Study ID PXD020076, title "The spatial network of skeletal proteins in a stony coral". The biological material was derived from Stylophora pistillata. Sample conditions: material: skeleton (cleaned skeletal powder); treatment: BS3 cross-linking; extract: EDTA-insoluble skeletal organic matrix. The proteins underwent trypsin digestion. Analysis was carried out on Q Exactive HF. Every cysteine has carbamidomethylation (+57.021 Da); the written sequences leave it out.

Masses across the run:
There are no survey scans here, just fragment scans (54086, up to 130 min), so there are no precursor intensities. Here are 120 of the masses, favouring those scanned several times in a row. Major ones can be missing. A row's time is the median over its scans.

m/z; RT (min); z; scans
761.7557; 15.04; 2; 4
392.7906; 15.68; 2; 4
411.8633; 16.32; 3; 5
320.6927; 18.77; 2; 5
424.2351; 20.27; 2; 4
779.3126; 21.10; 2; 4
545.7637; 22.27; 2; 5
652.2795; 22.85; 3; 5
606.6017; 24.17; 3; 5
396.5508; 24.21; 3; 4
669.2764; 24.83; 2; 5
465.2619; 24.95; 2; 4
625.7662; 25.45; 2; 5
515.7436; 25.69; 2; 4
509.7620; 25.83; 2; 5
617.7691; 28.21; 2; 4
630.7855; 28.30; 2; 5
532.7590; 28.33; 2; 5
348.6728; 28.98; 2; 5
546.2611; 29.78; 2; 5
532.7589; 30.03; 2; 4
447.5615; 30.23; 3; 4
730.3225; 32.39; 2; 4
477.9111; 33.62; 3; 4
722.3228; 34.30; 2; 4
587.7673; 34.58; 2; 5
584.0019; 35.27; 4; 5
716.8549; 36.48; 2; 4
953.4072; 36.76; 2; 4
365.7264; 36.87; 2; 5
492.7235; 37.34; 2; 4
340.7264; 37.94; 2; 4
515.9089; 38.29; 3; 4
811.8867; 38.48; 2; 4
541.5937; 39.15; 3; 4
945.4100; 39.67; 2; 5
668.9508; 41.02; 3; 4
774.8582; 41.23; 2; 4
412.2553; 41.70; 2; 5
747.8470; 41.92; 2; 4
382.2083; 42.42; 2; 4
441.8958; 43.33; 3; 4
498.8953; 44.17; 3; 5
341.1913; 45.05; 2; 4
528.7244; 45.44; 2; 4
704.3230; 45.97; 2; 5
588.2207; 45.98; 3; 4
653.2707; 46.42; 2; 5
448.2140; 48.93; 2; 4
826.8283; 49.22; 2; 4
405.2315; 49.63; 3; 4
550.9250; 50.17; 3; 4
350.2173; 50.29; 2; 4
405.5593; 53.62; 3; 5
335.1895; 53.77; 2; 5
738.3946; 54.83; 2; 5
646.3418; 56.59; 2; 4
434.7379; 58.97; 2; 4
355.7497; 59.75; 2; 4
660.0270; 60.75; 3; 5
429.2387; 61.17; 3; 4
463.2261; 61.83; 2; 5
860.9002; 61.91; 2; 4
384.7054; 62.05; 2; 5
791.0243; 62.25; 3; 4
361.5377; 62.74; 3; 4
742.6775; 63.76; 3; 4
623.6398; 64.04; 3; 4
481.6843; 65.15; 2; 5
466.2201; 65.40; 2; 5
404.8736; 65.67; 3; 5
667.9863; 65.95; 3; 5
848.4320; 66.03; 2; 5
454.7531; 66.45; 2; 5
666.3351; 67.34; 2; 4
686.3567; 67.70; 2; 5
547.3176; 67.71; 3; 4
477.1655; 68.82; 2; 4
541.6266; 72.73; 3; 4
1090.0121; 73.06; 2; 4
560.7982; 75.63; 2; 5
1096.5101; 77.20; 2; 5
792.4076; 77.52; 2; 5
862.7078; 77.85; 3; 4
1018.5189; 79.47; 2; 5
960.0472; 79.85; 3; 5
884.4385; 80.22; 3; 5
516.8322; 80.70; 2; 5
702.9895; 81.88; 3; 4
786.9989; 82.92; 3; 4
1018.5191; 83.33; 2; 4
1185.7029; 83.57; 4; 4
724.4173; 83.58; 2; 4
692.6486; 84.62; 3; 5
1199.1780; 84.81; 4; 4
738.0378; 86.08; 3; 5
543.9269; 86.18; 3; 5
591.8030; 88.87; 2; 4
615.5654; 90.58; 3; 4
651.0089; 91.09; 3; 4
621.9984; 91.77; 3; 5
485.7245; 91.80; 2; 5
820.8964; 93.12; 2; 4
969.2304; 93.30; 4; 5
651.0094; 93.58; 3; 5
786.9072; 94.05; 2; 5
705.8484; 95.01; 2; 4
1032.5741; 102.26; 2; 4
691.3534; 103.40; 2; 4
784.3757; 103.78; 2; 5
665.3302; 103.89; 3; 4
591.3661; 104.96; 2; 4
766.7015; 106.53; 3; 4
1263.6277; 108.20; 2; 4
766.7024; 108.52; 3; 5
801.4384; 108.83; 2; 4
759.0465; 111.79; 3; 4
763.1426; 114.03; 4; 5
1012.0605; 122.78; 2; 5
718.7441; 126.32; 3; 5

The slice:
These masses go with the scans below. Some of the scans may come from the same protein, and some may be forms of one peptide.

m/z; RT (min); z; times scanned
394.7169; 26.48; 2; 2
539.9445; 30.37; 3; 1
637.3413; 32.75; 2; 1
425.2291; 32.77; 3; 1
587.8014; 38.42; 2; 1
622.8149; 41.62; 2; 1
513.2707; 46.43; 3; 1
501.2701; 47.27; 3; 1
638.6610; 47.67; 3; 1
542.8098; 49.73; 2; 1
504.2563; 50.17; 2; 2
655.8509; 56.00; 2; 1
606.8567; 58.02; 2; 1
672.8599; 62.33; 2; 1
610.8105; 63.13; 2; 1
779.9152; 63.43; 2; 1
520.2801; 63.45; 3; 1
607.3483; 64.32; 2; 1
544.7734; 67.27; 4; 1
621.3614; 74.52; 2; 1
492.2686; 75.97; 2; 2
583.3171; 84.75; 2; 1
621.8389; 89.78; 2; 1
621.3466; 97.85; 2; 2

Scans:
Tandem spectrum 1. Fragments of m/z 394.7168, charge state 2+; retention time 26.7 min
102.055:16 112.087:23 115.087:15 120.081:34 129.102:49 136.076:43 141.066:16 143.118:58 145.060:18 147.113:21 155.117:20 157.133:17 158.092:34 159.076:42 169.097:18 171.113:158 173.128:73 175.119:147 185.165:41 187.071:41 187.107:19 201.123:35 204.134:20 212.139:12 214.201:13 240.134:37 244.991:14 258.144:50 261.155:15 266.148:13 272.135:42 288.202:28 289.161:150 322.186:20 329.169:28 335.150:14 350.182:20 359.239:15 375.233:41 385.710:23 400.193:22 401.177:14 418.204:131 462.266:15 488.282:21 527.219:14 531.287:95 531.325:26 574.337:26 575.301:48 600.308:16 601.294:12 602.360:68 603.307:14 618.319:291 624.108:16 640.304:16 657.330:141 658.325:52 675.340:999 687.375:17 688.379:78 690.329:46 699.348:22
Proposed sequence: IGSLENR (prob. 95%)
Annotated peaks: y(1) +R (175.119) | y(2) +N (289.161) | y(3) +E (418.204) | y(4) +L (531.287) | y(4)^2 (266.148) | y(5) +S (618.319) | y(6) +G (675.340) | b(2) +IG (171.113) | b(3) +S (258.144) | y(1)-NH3 (158.092) | y(2)-NH3 (272.135) | y(3)-H2O (400.193) | y(3)-NH3 (401.177) | y(5)-H2O (600.308) | y(5)-NH3 (601.294) | y(6)-H2O (657.330) | y(6)-H2O^2 (329.169) | b(3)-H2O (240.134) | a(2) (143.118) | precursor-H2O^2 (385.710) | internal-GS (145.060) | internal-SL-CO (173.128) | internal-SL (201.123) | imm. E (102.055) | imm. R-NH3 (112.087)

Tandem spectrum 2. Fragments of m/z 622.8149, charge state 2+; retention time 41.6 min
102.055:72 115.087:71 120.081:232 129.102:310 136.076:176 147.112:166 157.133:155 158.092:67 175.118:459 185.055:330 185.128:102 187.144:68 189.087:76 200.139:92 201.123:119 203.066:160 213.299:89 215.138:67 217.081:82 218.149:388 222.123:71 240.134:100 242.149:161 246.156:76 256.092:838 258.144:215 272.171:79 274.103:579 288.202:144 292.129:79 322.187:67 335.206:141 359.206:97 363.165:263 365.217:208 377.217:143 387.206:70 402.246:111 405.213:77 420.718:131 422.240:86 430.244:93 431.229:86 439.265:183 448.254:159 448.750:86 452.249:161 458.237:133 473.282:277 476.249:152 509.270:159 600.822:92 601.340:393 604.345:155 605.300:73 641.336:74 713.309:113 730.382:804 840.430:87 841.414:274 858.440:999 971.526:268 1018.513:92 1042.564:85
Proposed sequence: DSALQEQANLR (prob. 99%)
Annotated peaks: y(1) +R (175.118) | y(2) +L (288.202) | y(3) +N (402.246) | y(4) +A (473.282) | y(5) +Q (601.340) | y(6) +E (730.382) | y(7) +Q (858.440) | y(8) +L (971.526) | y(9) +A (1042.564) | b(2) +DS (203.066) | b(3) +A (274.103) | y(1)-NH3 (158.092) | y(7)-H2O (840.430) | y(7)-NH3 (841.414) | y(7)-H2O^2 (420.718) | b(2)-H2O (185.055) | b(3)-H2O (256.092) | internal-AL-CO (157.133) | internal-AL (185.128) | internal-LQ (242.149) | imm. E (102.055)

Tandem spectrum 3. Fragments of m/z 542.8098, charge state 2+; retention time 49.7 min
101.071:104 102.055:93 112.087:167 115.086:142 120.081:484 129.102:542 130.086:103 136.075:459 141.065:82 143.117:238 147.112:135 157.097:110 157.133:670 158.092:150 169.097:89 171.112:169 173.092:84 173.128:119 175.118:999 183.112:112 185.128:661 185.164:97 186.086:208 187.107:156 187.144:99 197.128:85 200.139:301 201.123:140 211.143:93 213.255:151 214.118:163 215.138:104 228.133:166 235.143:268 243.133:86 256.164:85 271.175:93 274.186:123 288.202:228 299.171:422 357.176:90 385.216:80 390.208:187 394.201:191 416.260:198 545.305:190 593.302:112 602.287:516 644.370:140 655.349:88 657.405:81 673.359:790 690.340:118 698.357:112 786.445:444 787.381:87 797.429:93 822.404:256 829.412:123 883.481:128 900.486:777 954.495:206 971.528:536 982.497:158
Proposed sequence: IANLEQQIR (prob. 98%)
Annotated peaks: y(1) +R (175.118) | y(2) +I (288.202) | y(3) +Q (416.260) | y(5) +EQ (673.359) | y(6) +L (786.445) | y(7) +N (900.486) | y(8) +A (971.528) | b(2) +IA (185.128) | b(3) +N (299.171) | y(1)-NH3 (158.092) | y(5)-H2O (655.349) | y(6)-NH3^2 (385.216) | y(8)-NH3 (954.495) | a(2) (157.133) | a(3) (271.175) | internal-AN (186.086) | internal-NL-CO (200.139) | internal-LE-CO (215.138) | internal-NL (228.133) | internal-LE (243.133) | internal-NLE (357.176) | imm. Q (101.071) | imm. E (102.055) | imm. R-NH3 (112.087)

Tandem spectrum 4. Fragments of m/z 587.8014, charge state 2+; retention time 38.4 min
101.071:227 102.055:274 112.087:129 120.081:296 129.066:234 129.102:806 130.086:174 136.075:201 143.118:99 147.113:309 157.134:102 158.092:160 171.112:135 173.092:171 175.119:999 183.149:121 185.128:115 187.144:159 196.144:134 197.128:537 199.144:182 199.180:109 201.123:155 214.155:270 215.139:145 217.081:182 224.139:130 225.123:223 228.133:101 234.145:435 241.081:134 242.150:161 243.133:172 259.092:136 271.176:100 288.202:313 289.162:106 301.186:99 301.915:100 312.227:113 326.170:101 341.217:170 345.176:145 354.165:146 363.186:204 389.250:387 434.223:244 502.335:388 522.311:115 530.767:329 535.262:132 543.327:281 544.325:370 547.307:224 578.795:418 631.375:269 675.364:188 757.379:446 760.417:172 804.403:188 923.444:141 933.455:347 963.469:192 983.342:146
Proposed sequence: QLEEQLAESK (prob. 99%)
Annotated peaks: y(1) +K (147.113) | y(2) +S (234.145) | y(3) +E (363.186) | y(4) +A (434.223) | y(5) +L (547.307) | y(6) +Q (675.364) | y(7) +E (804.403) | y(8) +E (933.455) | b(2) +QL (242.150) | y(1)-H2O (129.102) | y(1)-NH3 (130.086) | y(3)-H2O (345.176) | b(2)-H2O (224.139) | b(2)-NH3 (225.123) | b(3)-NH3 (354.165) | b(8)-H2O (923.444) | a(1) (101.071) | a(2) (214.155) | precursor-H2O^2 (578.795) | imm. E (102.055)

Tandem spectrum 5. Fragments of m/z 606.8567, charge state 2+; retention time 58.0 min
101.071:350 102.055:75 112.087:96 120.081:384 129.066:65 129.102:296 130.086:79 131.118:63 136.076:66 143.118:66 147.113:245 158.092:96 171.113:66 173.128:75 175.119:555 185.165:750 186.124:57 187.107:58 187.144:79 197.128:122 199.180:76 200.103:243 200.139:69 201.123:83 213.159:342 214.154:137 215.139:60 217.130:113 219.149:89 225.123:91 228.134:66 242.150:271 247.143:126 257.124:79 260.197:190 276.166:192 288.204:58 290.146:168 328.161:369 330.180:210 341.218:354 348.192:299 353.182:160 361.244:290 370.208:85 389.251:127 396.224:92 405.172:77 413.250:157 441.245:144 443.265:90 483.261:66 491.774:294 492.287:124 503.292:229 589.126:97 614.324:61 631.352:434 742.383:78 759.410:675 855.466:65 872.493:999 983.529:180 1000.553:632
Proposed sequence: VLQLQQNLTR (prob. 99%)
Annotated peaks: y(1) +R (175.119) | y(2) +T (276.166) | y(3) +L (389.251) | y(4) +N (503.292) | y(5) +Q (631.352) | y(6) +Q (759.410) | y(7) +L (872.493) | y(8) +Q (1000.553) | b(2) +VL (213.159) | b(3) +Q (341.218) | y(1)-NH3 (158.092) | y(5)-NH3 (614.324) | y(6)-NH3 (742.383) | y(7)-NH3 (855.466) | y(8)-NH3 (983.529) | y(8)-H2O^2 (491.774) | a(2) (185.165) | internal-LT-CO (187.144) | internal-LT-H2O (197.128) | internal-NL-CO (200.139) | internal-LQ-CO (214.154) | internal-LT (215.139) | internal-NL (228.134) | internal-LQ (242.150) | internal-QQ (257.124) | internal-QLQ (370.208) | imm. Q (101.071) | imm. R-NH3 (112.087)

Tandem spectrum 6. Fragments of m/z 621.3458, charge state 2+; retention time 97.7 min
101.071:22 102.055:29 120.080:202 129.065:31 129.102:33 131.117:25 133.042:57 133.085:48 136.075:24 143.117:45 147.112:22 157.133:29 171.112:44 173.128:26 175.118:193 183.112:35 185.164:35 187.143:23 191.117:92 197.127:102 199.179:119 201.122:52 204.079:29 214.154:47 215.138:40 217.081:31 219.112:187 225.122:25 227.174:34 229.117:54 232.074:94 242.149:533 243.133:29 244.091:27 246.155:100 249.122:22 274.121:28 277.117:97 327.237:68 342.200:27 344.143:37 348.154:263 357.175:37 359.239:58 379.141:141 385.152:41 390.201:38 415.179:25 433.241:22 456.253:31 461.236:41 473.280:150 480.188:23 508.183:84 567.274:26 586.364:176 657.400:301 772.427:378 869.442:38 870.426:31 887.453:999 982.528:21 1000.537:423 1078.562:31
Proposed sequence: AGLLDDALNLAR (prob. 99%)
Annotated peaks: y(1) +R (175.118) | y(2) +A (246.155) | y(3) +L (359.239) | y(4) +N (473.280) | y(5) +L (586.364) | y(6) +A (657.400) | y(7) +D (772.427) | y(8) +D (887.453) | y(9) +L (1000.537) | b(2) +AG (129.065) | b(3) +L (242.149) | y(4)-NH3 (456.253) | y(8)-H2O (869.442) | y(8)-NH3 (870.426) | y(9)-H2O (982.528) | b(6)-H2O (567.274) | a(2) (101.071) | a(3) (214.154) | internal-GL-CO (143.117) | internal-GL (171.112) | internal-LL-CO (199.179) | internal-LD-CO (201.122) | internal-LL (227.174) | internal-LD (229.117) | internal-LLD (342.200) | internal-LDD (344.143) | internal-LDDA (415.179)

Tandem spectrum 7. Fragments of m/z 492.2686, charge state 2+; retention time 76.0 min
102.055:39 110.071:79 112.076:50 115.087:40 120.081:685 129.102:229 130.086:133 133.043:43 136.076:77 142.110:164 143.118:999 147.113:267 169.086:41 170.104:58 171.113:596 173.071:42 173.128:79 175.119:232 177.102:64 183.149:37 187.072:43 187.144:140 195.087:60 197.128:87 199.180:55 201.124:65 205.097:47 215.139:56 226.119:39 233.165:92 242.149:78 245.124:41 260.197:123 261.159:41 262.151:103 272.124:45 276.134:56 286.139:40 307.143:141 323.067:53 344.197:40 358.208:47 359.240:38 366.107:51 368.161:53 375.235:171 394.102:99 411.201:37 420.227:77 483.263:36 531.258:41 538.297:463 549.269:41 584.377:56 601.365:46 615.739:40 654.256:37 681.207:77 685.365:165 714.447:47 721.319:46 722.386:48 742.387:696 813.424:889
Proposed sequence: GLAGFYLSR (prob. 99%)
Annotated peaks: y(1) +R (175.119) | y(2) +S (262.151) | y(3) +L (375.235) | y(4) +Y (538.297) | y(5) +F (685.365) | y(6) +G (742.387) | y(7) +A (813.424) | b(2) +GL (171.113) | b(3) +A (242.149) | b(7) (722.386) | y(2)-NH3 (245.124) | y(3)-NH3 (358.208) | a(2) (143.118) | precursor-H2O^2 (483.263) | internal-LS-CO (173.128) | internal-GF-CO (177.102) | internal-LS (201.124) | internal-GF (205.097) | internal-AGF (276.134) | internal-GFY (368.161) | imm. F (120.081) | imm. Y (136.076)

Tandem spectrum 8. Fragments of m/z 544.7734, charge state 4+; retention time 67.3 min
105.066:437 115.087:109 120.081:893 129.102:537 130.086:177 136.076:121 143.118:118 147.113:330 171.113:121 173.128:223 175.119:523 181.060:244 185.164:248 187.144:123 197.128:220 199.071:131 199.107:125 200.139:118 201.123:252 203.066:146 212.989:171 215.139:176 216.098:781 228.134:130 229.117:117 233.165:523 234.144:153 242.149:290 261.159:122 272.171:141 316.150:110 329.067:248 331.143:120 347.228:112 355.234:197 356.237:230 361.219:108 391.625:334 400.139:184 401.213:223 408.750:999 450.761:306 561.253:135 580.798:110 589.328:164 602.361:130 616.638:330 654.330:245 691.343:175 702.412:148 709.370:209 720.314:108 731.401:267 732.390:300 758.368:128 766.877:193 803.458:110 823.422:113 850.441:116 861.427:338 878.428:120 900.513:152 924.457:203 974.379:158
Proposed sequence: SQISDLDKENDDLRAELSK (prob. 99%)
Annotated peaks: y(1) +K (147.113) | y(2) +S (234.144) | y(3) +L (347.228) | y(7)^2 (408.750) | y(10)^2 +NDD (580.798) | y(12)^2 +KE (709.370) | y(13)^2 +D (766.877) | y(14)^2 +L (823.422) | y(16)^2 +SD (924.457) | y(16)^3 (616.638) | y(17)^3 +I (654.330) | b(2) +SQ (216.098) | y(1)-H2O (129.102) | y(1)-NH3 (130.086) | y(13)-NH3^2 (758.368) | b(2)-NH3 (199.071) | internal-ISD (316.150)

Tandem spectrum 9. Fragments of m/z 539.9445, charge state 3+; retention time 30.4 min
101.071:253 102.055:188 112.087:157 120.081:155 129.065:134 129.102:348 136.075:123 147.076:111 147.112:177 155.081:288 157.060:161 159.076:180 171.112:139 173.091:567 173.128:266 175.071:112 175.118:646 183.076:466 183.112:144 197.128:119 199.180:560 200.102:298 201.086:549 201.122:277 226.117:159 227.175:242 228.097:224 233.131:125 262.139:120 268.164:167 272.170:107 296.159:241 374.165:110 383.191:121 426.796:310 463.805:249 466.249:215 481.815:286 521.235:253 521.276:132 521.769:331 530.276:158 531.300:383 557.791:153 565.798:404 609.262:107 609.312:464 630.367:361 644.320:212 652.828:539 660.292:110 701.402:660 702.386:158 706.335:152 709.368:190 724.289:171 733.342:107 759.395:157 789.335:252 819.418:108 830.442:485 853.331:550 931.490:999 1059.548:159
Proposed sequence: EALSSAQTEAVNNKR (prob. 99%)
Annotated peaks: y(1) +R (175.118) | y(4) +NNK (531.300) | y(5) +V (630.367) | y(6) +A (701.402) | y(7) +E (830.442) | y(8) +T (931.490) | y(8)^2 (466.249) | y(9) +Q (1059.548) | y(9)^2 (530.276) | y(10)^2 +A (565.798) | y(11)^2 +S (609.312) | y(12)^2 +S (652.828) | y(13)^2 +L (709.368) | b(2) +EA (201.086) | y(9)-H2O^2 (521.276) | y(9)-NH3^2 (521.769) | y(12)-NH3^2 (644.320) | b(2)-H2O (183.076) | b(3)-H2O (296.159) | b(4)-H2O (383.191) | a(1) (102.055) | a(2) (173.091) | internal-SS-CO (147.076) | internal-SS-H2O (157.060) | internal-SA (159.076) | internal-AV (171.112) | internal-LS-CO (173.128) | internal-SS (175.071) | internal-LS-H2O (183.112) | internal-AQ (200.102) | internal-LS (201.122) | internal-SSAQ (374.165) | imm. Q (101.071) | imm. R-NH3 (112.087)

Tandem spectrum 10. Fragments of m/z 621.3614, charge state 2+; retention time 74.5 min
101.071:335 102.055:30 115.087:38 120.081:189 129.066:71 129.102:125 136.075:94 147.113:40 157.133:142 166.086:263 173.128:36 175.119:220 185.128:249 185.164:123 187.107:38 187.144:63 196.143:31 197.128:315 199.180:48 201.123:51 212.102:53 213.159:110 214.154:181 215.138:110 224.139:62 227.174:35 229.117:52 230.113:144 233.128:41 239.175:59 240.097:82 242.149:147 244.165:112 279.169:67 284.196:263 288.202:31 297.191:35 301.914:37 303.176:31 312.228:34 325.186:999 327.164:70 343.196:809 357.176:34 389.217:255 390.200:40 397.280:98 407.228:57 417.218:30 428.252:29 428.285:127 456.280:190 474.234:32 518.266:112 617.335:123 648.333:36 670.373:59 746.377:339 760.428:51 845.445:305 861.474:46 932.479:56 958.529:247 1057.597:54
Proposed sequence: ALVLVEVTNQR (prob. 99%)
Annotated peaks: y(1) +R (175.119) | y(2) +Q (303.176) | y(3) +N (417.218) | y(4) +T (518.266) | y(5) +V (617.335) | y(6) +E (746.377) | y(7) +V (845.445) | y(8) +L (958.529) | y(9) +V (1057.597) | b(2) +AL (185.128) | b(3) +V (284.196) | b(4) +L (397.280) | a(2) (157.133) | internal-VLV (312.228) | imm. Q (101.071) | imm. E (102.055)

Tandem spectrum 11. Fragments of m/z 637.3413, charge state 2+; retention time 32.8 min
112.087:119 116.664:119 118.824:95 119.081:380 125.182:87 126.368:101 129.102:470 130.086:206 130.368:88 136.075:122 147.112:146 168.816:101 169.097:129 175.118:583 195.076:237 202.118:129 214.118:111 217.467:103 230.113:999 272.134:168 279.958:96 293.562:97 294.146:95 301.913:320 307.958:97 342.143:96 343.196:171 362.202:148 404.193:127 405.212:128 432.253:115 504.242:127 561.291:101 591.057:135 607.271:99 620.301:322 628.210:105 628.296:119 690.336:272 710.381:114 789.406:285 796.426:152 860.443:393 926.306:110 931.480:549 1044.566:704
Proposed sequence: TQLAAVEEEKR (prob. 99%)
Annotated peaks: y(1) +R (175.118) | y(3) +EK (432.253) | y(4) +E (561.291) | y(5) +E (690.336) | y(6) +V (789.406) | y(7) +A (860.443) | y(8) +A (931.480) | y(9) +L (1044.566) | b(2) +TQ (230.113) | b(3) +L (343.196) | a(2) (202.118) | imm. R-NH3 (112.087)

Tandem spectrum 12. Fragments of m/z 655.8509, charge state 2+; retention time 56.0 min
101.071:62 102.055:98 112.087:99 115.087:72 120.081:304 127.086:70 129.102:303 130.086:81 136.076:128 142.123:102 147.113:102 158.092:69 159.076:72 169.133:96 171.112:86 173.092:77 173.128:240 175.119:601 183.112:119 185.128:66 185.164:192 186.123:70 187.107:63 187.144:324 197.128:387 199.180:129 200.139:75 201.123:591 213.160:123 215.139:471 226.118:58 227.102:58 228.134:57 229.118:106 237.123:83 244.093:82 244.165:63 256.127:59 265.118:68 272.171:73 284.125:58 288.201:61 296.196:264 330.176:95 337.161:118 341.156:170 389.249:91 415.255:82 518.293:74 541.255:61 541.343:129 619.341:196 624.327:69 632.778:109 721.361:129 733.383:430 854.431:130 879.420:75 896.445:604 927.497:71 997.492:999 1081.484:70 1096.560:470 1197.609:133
Proposed sequence: LTVTYNTETIR (prob. 99%)
Annotated peaks: y(1) +R (175.119) | y(2) +I (288.201) | y(3) +T (389.249) | y(4) +E (518.293) | y(5) +T (619.341) | y(6) +N (733.383) | y(7) +Y (896.445) | y(8) +T (997.492) | y(9) +V (1096.560) | y(10) +T (1197.609) | b(2) +LT (215.139) | b(4) +VT (415.255) | y(1)-NH3 (158.092) | y(7)-NH3 (879.420) | b(2)-H2O (197.128) | b(3)-H2O (296.196) | a(2) (187.144) | internal-TV-CO (173.128) | internal-TV-H2O (183.112) | internal-TV (201.123) | internal-TY-CO (237.123) | internal-TY (265.118) | imm. E (102.055) | imm. R-NH3 (112.087) | imm. Y (136.076)

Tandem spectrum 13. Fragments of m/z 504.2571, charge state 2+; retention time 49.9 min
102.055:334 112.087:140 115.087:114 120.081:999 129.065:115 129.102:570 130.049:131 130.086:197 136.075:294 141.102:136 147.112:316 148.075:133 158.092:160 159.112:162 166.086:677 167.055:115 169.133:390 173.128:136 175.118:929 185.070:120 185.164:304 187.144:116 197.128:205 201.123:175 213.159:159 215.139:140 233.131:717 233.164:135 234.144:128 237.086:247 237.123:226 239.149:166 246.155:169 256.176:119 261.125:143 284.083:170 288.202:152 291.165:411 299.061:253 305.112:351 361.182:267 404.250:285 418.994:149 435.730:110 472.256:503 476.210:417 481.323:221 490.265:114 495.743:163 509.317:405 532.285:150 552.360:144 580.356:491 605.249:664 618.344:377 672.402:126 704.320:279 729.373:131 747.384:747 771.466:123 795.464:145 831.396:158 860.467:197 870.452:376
Proposed sequence: M[Oxidation]LEDVLGSK (prob. 99%)
Annotated peaks: y(1) +K (147.112) | y(2) +S (234.144) | y(3) +G (291.165) | y(4) +L (404.250) | y(6) +DV (618.344) | y(7) +E (747.384) | y(8) +L (860.467) | b(2) +M[Oxidation]L (261.125) | y(1)-H2O (129.102) | y(1)-NH3 (130.086) | y(7)-H2O (729.373) | b(2)-CH4SO (197.128) | a(2) (233.131) | precursor-CH4SO^2 (472.256) | precursor-NH3^2 (495.743) | imm. E (102.055)

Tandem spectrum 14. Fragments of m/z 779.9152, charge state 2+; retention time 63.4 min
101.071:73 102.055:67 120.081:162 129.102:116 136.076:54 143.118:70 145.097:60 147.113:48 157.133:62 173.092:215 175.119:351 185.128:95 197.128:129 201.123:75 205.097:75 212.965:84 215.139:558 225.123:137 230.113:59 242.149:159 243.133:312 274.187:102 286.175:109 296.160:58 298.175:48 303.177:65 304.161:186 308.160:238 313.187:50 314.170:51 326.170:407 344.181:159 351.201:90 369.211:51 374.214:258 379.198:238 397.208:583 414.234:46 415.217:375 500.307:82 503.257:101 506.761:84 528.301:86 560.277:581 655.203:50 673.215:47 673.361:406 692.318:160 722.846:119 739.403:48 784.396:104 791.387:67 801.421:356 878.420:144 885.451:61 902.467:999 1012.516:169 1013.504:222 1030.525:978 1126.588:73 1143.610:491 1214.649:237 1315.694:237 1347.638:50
Proposed sequence: EITALQTQLGEAQR via the M+1 peak (prob. 99%)
Annotated peaks: y(1) +R (175.119) | y(2) +Q (303.177) | y(3) +A (374.214) | y(4) +E (503.257) | y(5) +G (560.277) | y(6) +L (673.361) | y(7) +Q (801.421) | y(8) +T (902.467) | y(9) +Q (1030.525) | y(10) +L (1143.610) | y(11) +A (1214.649) | y(12) +T (1315.694) | b(2) +EI (243.133) | b(3) +T (344.181) | b(4) +A (415.217) | b(5) +L (528.301) | y(7)-NH3 (784.396) | y(9)-H2O (1012.516) | y(9)-NH3 (1013.504) | y(9)-H2O^2 (506.761) | y(10)-NH3 (1126.588) | b(2)-H2O (225.123) | b(3)-H2O (326.170) | b(4)-H2O (397.208) | b(7)-H2O (739.403) | a(1) (102.055) | a(2) (215.139) | a(5) (500.307) | internal-TA-CO (145.097) | internal-AL-CO (157.133) | internal-TA (173.092) | internal-AL (185.128) | internal-QT (230.113) | internal-LQ (242.149) | internal-ITA (286.175) | internal-ALQ (313.187) | internal-TALQ (414.234) | imm. Q (101.071)

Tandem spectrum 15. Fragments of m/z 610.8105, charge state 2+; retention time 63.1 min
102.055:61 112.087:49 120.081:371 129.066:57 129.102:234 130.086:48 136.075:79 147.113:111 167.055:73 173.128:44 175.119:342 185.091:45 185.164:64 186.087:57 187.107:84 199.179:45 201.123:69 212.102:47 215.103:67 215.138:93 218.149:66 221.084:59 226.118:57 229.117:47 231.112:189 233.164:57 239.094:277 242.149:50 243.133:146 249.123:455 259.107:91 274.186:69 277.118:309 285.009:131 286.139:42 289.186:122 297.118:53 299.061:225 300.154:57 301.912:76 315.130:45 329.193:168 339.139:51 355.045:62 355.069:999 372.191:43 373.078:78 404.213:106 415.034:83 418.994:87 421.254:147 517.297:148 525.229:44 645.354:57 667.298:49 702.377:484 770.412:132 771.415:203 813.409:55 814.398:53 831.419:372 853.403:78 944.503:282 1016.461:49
Proposed sequence: EFLEGQLDAAK (prob. 99%)
Annotated peaks: y(1) +K (147.113) | y(2) +A (218.149) | y(3) +A (289.186) | y(4) +D (404.213) | y(5) +L (517.297) | y(6) +Q (645.354) | y(7) +G (702.377) | y(8) +E (831.419) | y(9) +L (944.503) | b(2) +EF (277.118) | y(1)-H2O (129.102) | y(1)-NH3 (130.086) | y(2)-NH3 (201.123) | y(8)-H2O (813.409) | y(8)-NH3 (814.398) | b(2)-H2O (259.107) | b(3)-H2O (372.191) | a(1) (102.055) | a(2) (249.123) | internal-EGQ-H2O (297.118) | internal-LEG (300.154) | internal-EGQ (315.130) | imm. F (120.081)

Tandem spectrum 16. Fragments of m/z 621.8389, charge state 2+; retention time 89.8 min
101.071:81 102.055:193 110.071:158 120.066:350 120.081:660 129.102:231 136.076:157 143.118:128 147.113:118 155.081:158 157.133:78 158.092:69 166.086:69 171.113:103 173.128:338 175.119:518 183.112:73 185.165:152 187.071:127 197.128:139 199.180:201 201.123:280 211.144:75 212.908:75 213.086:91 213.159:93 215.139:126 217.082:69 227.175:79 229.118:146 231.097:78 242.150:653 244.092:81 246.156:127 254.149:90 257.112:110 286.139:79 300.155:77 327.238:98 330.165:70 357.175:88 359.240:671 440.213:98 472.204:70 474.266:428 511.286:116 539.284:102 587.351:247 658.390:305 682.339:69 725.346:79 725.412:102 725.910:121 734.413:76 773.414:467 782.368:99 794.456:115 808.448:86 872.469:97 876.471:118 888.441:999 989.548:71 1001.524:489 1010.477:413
Against scan 6, the neutral mass is about 0.99 Da heavier. Recurring here: that scan's b(3), y(1), y(2) and y(3). Shifted by that mass: that scan's y(4) to 474.266, y(5) to 587.351, y(6) to 658.390, y(7) to 773.414, y(8) to 888.441.
Proposed sequence: AGLLDDALN[Deamidated]LAR (prob. 99%)
Annotated peaks: y(1) +R (175.119) | y(2) +A (246.156) | y(3) +L (359.240) | y(4) +N[Deamidated] (474.266) | y(5) +L (587.351) | y(6) +A (658.390) | y(7) +D (773.414) | y(8) +D (888.441) | y(9) +L (1001.524) | b(3) +AGL (242.150) | y(1)-NH3 (158.092) | a(2) (101.071) | internal-GL-CO (143.118) | internal-GL (171.113) | internal-DA (187.071) | internal-LL-CO (199.180) | internal-LD-CO (201.123) | internal-LL (227.175) | internal-LD (229.118) | internal-DAL (300.155)

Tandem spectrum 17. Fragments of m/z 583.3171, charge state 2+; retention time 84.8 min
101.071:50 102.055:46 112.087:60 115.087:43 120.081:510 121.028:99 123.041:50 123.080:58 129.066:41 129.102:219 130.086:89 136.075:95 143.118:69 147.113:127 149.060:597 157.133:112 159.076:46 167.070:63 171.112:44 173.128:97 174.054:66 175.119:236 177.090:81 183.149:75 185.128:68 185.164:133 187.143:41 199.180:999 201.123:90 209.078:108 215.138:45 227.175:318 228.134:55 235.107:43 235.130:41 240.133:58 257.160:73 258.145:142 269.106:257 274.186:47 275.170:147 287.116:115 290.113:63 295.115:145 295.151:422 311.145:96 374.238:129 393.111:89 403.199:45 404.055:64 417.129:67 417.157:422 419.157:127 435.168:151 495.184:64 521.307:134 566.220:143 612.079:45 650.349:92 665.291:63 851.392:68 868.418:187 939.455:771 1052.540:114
Proposed sequence: LLAW[Dioxidation]EFVQK (prob. 90%)
Annotated peaks: y(1) +K (147.113) | y(2) +Q (275.170) | y(3) +V (374.238) | y(4) +F (521.307) | y(5) +E (650.349) | y(6) +W[Dioxidation] (868.418) | y(7) +A (939.455) | y(8) +L (1052.540) | b(2) +LL (227.175) | y(1)-H2O (129.102) | y(1)-NH3 (130.086) | y(2)-H2O (257.160) | y(2)-NH3 (258.145) | y(6)-NH3 (851.392) | a(2) (199.180) | internal-LA-CO (157.133) | internal-LA (185.128) | internal-VQ (228.134) | internal-AW[Dioxidation] (290.113) | internal-LAW[Dioxidation] (403.199) | internal-AW[Dioxidation]E (419.157) | internal-W[Dioxidation]EF (495.184) | internal-AW[Dioxidation]EF (566.220) | imm. Q (101.071) | imm. E (102.055) | imm. F (120.081)

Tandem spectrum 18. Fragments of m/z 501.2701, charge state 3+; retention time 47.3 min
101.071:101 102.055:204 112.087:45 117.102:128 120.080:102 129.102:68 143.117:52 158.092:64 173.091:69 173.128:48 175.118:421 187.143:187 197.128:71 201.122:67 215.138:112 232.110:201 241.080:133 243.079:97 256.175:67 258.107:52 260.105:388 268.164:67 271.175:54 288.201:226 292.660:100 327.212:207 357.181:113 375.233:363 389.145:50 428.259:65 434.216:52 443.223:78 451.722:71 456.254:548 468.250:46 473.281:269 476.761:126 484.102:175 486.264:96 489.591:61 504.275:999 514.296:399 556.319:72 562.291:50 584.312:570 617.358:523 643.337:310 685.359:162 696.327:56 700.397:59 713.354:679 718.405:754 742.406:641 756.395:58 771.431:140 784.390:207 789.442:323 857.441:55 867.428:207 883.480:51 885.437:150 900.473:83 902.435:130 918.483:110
Proposed sequence: unknown

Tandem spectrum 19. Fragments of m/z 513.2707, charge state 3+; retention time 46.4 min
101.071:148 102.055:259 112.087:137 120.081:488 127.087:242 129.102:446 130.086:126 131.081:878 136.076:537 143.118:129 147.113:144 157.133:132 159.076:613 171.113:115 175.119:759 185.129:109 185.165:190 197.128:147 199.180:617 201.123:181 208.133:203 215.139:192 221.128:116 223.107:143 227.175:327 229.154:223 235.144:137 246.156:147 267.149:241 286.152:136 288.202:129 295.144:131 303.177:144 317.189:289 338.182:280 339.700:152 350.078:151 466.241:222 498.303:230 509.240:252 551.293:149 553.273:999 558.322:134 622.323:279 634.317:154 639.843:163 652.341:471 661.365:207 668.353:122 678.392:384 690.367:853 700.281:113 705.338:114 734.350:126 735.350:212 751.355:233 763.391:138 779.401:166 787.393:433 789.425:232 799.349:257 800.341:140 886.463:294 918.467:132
Proposed sequence: SATLREEVVSYQR (prob. 99%)
Annotated peaks: y(1) +R (175.119) | y(2) +Q (303.177) | y(3) +Y (466.241) | y(4) +S (553.273) | y(5) +V (652.341) | y(10)^2 (639.843) | y(11)^2 +T (690.367) | b(2) +SA (159.076) | b(7) (787.393) | b(8) +V (886.463) | y(2)-NH3 (286.152) | a(2) (131.081) | imm. Q (101.071) | imm. E (102.055) | imm. R-NH3 (112.087) | imm. Y (136.076)

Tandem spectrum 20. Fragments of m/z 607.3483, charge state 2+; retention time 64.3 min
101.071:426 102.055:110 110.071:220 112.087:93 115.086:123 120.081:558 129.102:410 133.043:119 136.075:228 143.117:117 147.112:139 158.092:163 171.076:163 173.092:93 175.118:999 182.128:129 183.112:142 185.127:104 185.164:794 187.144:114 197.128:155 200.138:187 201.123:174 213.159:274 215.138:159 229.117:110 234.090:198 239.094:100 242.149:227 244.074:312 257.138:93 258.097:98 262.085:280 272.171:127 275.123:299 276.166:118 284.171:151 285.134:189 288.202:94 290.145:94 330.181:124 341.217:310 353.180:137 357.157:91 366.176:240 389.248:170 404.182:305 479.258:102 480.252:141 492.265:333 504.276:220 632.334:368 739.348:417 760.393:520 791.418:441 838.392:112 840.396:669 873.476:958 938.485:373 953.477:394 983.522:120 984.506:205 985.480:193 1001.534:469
Against scan 5, this peptide measures about 0.98 Da heavier. Recurring here: scan 5's b(2), b(3), y(1), y(2) and y(3). Moved by the same mass: scan 5's y(4) to 504.276, y(5) to 632.334, y(6) to 760.393, y(7) to 873.476, y(8) to 1001.534.
Proposed sequence: VLQLQQN[Deamidated]LTR (prob. 98%)
Annotated peaks: y(1) +R (175.118) | y(2) +T (276.166) | y(3) +L (389.248) | y(4) +N[Deamidated] (504.276) | y(5) +Q (632.334) | y(6) +Q (760.393) | y(7) +L (873.476) | y(8) +Q (1001.534) | b(2) +VL (213.159) | b(3) +Q (341.217) | y(1)-NH3 (158.092) | y(8)-H2O (983.522) | y(8)-NH3 (984.506) | y(8)-H2O^2 (492.265) | a(2) (185.164) | imm. Q (101.071) | imm. R-NH3 (112.087)

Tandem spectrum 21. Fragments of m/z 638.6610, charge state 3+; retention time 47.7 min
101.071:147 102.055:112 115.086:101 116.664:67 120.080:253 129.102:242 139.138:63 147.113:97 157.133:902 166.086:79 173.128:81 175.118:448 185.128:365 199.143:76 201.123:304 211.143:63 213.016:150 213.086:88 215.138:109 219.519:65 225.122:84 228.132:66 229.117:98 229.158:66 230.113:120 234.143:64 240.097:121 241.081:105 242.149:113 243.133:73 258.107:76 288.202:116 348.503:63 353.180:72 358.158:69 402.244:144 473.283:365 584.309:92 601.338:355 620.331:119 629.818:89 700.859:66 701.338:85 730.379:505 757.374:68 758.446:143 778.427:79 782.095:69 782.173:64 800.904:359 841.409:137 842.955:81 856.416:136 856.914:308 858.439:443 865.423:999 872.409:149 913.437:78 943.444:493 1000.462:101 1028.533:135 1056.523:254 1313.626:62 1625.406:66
Compared with scan 2, the neutral mass is about 669.35 Da heavier. Shared peaks include that scan's y(1), y(2), y(3), y(4), y(5), y(6) and y(7). Moved by the same mass: scan 2's b(2) to 872.409 (b(8) here), b(3) to 943.444 (b(9) here).
Proposed sequence: AIEAERDSALQEQANLR (prob. 99%)
Annotated peaks: y(1) +R (175.118) | y(2) +L (288.202) | y(3) +N (402.244) | y(4) +A (473.283) | y(5) +Q (601.338) | y(6) +E (730.379) | y(7) +Q (858.439) | y(12)^2 (700.859) | y(14)^2 +AE (800.904) | y(15)^2 +E (865.423) | b(2) +AI (185.128) | b(8) (872.409) | b(9) +A (943.444) | b(10) +L (1056.523) | b(12) +QE (1313.626) | y(5)-NH3 (584.309) | y(7)-NH3 (841.409) | y(15)-H2O^2 (856.416) | y(15)-NH3^2 (856.914) | a(2) (157.133) | a(10) (1028.533) | internal-IE-CO (215.138) | internal-IE-H2O (225.122) | internal-NL (228.132) | internal-QE-CO (230.113) | internal-QE-H2O (240.097) | internal-LQ (242.149) | internal-IE (243.133) | internal-QE (258.107) | imm. Q (101.071) | imm. E (102.055)

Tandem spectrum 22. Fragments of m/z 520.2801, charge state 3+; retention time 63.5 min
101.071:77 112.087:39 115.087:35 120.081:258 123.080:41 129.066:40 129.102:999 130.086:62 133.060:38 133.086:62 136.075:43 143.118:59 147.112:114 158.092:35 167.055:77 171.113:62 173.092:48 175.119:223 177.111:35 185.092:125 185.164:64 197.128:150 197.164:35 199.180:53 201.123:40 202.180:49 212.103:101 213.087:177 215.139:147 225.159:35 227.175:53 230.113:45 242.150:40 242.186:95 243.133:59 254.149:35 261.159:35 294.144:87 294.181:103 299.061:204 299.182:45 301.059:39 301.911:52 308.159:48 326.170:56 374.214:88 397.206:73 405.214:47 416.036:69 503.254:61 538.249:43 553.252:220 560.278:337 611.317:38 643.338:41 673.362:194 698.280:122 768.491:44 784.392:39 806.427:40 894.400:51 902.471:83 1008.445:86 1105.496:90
Proposed sequence: EITALQTQLGEAQR via the M+1 peak (prob. 99%)
Annotated peaks: y(1) +R (175.119) | y(3) +AQ (374.214) | y(4) +E (503.254) | y(5) +G (560.278) | y(6) +L (673.362) | y(8) +TQ (902.471) | b(2) +EI (243.133) | y(1)-NH3 (158.092) | y(7)-NH3 (784.392) | b(3)-H2O (326.170) | b(4)-H2O (397.206) | a(2) (215.139) | imm. Q (101.071) | imm. R-NH3 (112.087)

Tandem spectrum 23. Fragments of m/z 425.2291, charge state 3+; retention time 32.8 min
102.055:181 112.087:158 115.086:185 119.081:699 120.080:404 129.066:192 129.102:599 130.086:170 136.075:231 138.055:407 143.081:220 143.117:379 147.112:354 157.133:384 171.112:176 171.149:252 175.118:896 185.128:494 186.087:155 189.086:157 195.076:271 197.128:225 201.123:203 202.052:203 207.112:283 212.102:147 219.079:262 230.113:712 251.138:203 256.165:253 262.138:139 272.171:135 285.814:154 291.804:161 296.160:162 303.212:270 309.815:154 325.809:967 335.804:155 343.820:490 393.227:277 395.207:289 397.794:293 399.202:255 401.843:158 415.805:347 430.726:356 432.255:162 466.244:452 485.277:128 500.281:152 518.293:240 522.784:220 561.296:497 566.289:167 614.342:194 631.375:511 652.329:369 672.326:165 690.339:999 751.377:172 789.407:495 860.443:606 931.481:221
The same neutral mass as scan 11, in a different charge state and at about the same time. The peaks in common include scan 11's b(2), y(1), y(3), y(4), y(5), y(6), y(7) and y(8).
Proposed sequence: TQLAAVEEEKR (prob. 99%)
Annotated peaks: y(1) +R (175.118) | y(2) +K (303.212) | y(3) +E (432.255) | y(4) +E (561.296) | y(5) +E (690.339) | y(6) +V (789.407) | y(6)^2 (395.207) | y(7) +A (860.443) | y(7)^2 (430.726) | y(8) +A (931.481) | y(8)^2 (466.244) | y(9)^2 +L (522.784) | b(2) +TQ (230.113) | y(5)-H2O (672.326) | b(2)-H2O (212.102) | internal-LAA (256.165) | imm. E (102.055) | imm. R-NH3 (112.087)

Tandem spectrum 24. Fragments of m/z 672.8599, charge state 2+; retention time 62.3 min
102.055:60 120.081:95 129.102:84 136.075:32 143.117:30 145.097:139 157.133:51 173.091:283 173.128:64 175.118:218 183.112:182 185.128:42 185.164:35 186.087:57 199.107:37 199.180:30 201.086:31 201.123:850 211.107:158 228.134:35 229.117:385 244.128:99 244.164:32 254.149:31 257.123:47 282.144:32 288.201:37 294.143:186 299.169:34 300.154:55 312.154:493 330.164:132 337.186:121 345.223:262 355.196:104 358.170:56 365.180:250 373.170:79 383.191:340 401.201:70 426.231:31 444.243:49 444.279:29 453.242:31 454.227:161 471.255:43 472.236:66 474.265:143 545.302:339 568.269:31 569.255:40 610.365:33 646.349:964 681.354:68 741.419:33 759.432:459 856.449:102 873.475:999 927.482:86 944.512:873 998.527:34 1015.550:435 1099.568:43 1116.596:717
Proposed sequence: EVTAANLTAEGLR (prob. 99%)
Annotated peaks: y(1) +R (175.118) | y(2) +L (288.201) | y(3) +G (345.223) | y(4) +E (474.265) | y(5) +A (545.302) | y(6) +T (646.349) | y(7) +L (759.432) | y(8) +N (873.475) | y(9) +A (944.512) | y(10) +A (1015.550) | y(11) +T (1116.596) | b(2) +EV (229.117) | b(3) +T (330.164) | b(4) +A (401.201) | b(5) +A (472.236) | y(7)-H2O (741.419) | y(8)-NH3 (856.449) | y(9)-NH3 (927.482) | y(10)-NH3 (998.527) | y(11)-NH3 (1099.568) | b(2)-H2O (211.107) | b(3)-H2O (312.154) | b(4)-H2O (383.191) | b(5)-H2O (454.227) | b(6)-H2O (568.269) | b(6)-NH3 (569.255) | b(7)-H2O (681.354) | a(1) (102.055) | a(2) (201.123) | a(5) (444.243) | internal-TA-CO (145.097) | internal-TA (173.091) | internal-AN (186.087) | internal-AE (201.086) | internal-NL (228.134) | internal-TAA (244.128) | internal-AAN (257.123) | internal-EGL-H2O (282.144) | internal-ANL (299.169) | internal-EGL (300.154) | internal-TAAN (358.170)

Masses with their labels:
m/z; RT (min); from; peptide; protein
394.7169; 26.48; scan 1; IGSLENR; Uncharacterized protein (A0A2B4SXP7)
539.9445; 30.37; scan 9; EALSSAQTEAVNNKR; Uncharacterized protein (A0A2B4SXP7)
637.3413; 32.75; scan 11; TQLAAVEEEKR; Uncharacterized protein (A0A2B4SXP7) (or a close relative)
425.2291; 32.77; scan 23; TQLAAVEEEKR; Uncharacterized protein (A0A2B4SXP7) (or a close relative)
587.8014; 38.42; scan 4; QLEEQLAESK; Uncharacterized protein (A0A2B4SXP7)
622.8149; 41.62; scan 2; DSALQEQANLR; Uncharacterized protein (A0A2B4SXP7)
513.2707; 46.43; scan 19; SATLREEVVSYQR; Uncharacterized protein (A0A2B4SXP7)
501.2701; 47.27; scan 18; no label; -
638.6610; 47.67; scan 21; AIEAERDSALQEQANLR; Uncharacterized protein (A0A2B4SXP7)
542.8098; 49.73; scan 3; IANLEQQIR; Uncharacterized protein (A0A2B4SXP7)
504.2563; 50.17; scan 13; M[Oxidation]LEDVLGSK; ANPEP
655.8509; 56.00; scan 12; LTVTYNTETIR; Uncharacterized protein (A0A2B4SXP7)
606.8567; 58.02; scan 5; VLQLQQNLTR; Uncharacterized protein (A0A2B4SXP7)
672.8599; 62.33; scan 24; EVTAANLTAEGLR; Uncharacterized protein (A0A2B4SXP7)
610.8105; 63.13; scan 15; EFLEGQLDAAK; Uncharacterized protein (A0A2B4SXP7)
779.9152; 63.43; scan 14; EITALQTQLGEAQR via the M+1 peak; Uncharacterized protein (A0A2B4SXP7)
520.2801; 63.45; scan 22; EITALQTQLGEAQR via the M+1 peak; Uncharacterized protein (A0A2B4SXP7)
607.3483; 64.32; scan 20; VLQLQQN[Deamidated]LTR; Uncharacterized protein (A0A2B4SXP7)
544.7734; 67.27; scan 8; SQISDLDKENDDLRAELSK; Uncharacterized protein (A0A2B4SXP7)
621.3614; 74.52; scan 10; ALVLVEVTNQR; Uncharacterized protein (A0A2B4SXP7)
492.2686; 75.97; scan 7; GLAGFYLSR; ANPEP
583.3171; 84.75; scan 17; LLAW[Dioxidation]EFVQK; ANPEP
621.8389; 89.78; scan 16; AGLLDDALN[Deamidated]LAR; ANPEP
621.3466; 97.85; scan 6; AGLLDDALNLAR; ANPEP

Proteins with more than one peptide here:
- Scans 1, 2, 3, 4, 5, 8, 9, 10, 11, 12, 14, 15, 19, 20, 21, 22, 23 and 24: 15 peptides of Uncharacterized protein (AWC38_SpisGene1473, A0A2B4SXP7). These scans cover residues 93-102, 271-285, 538-551, 665-674, 740-758, 761-771, 1020-1032, 1372-1382, 1441-1449, 1794-1810, 1960-1966, 2566-2589 and 2634-2644 of its 2787 residues. 1 of the peptides could also come from a close relative.
- Scans 6, 7, 13, 16 and 17: 4 peptides of Aminopeptidase N (ANPEP, A0A2B4S1I9). These scans cover residues 222-230, 513-521, 695-706 and 915-923 of its 1033 residues.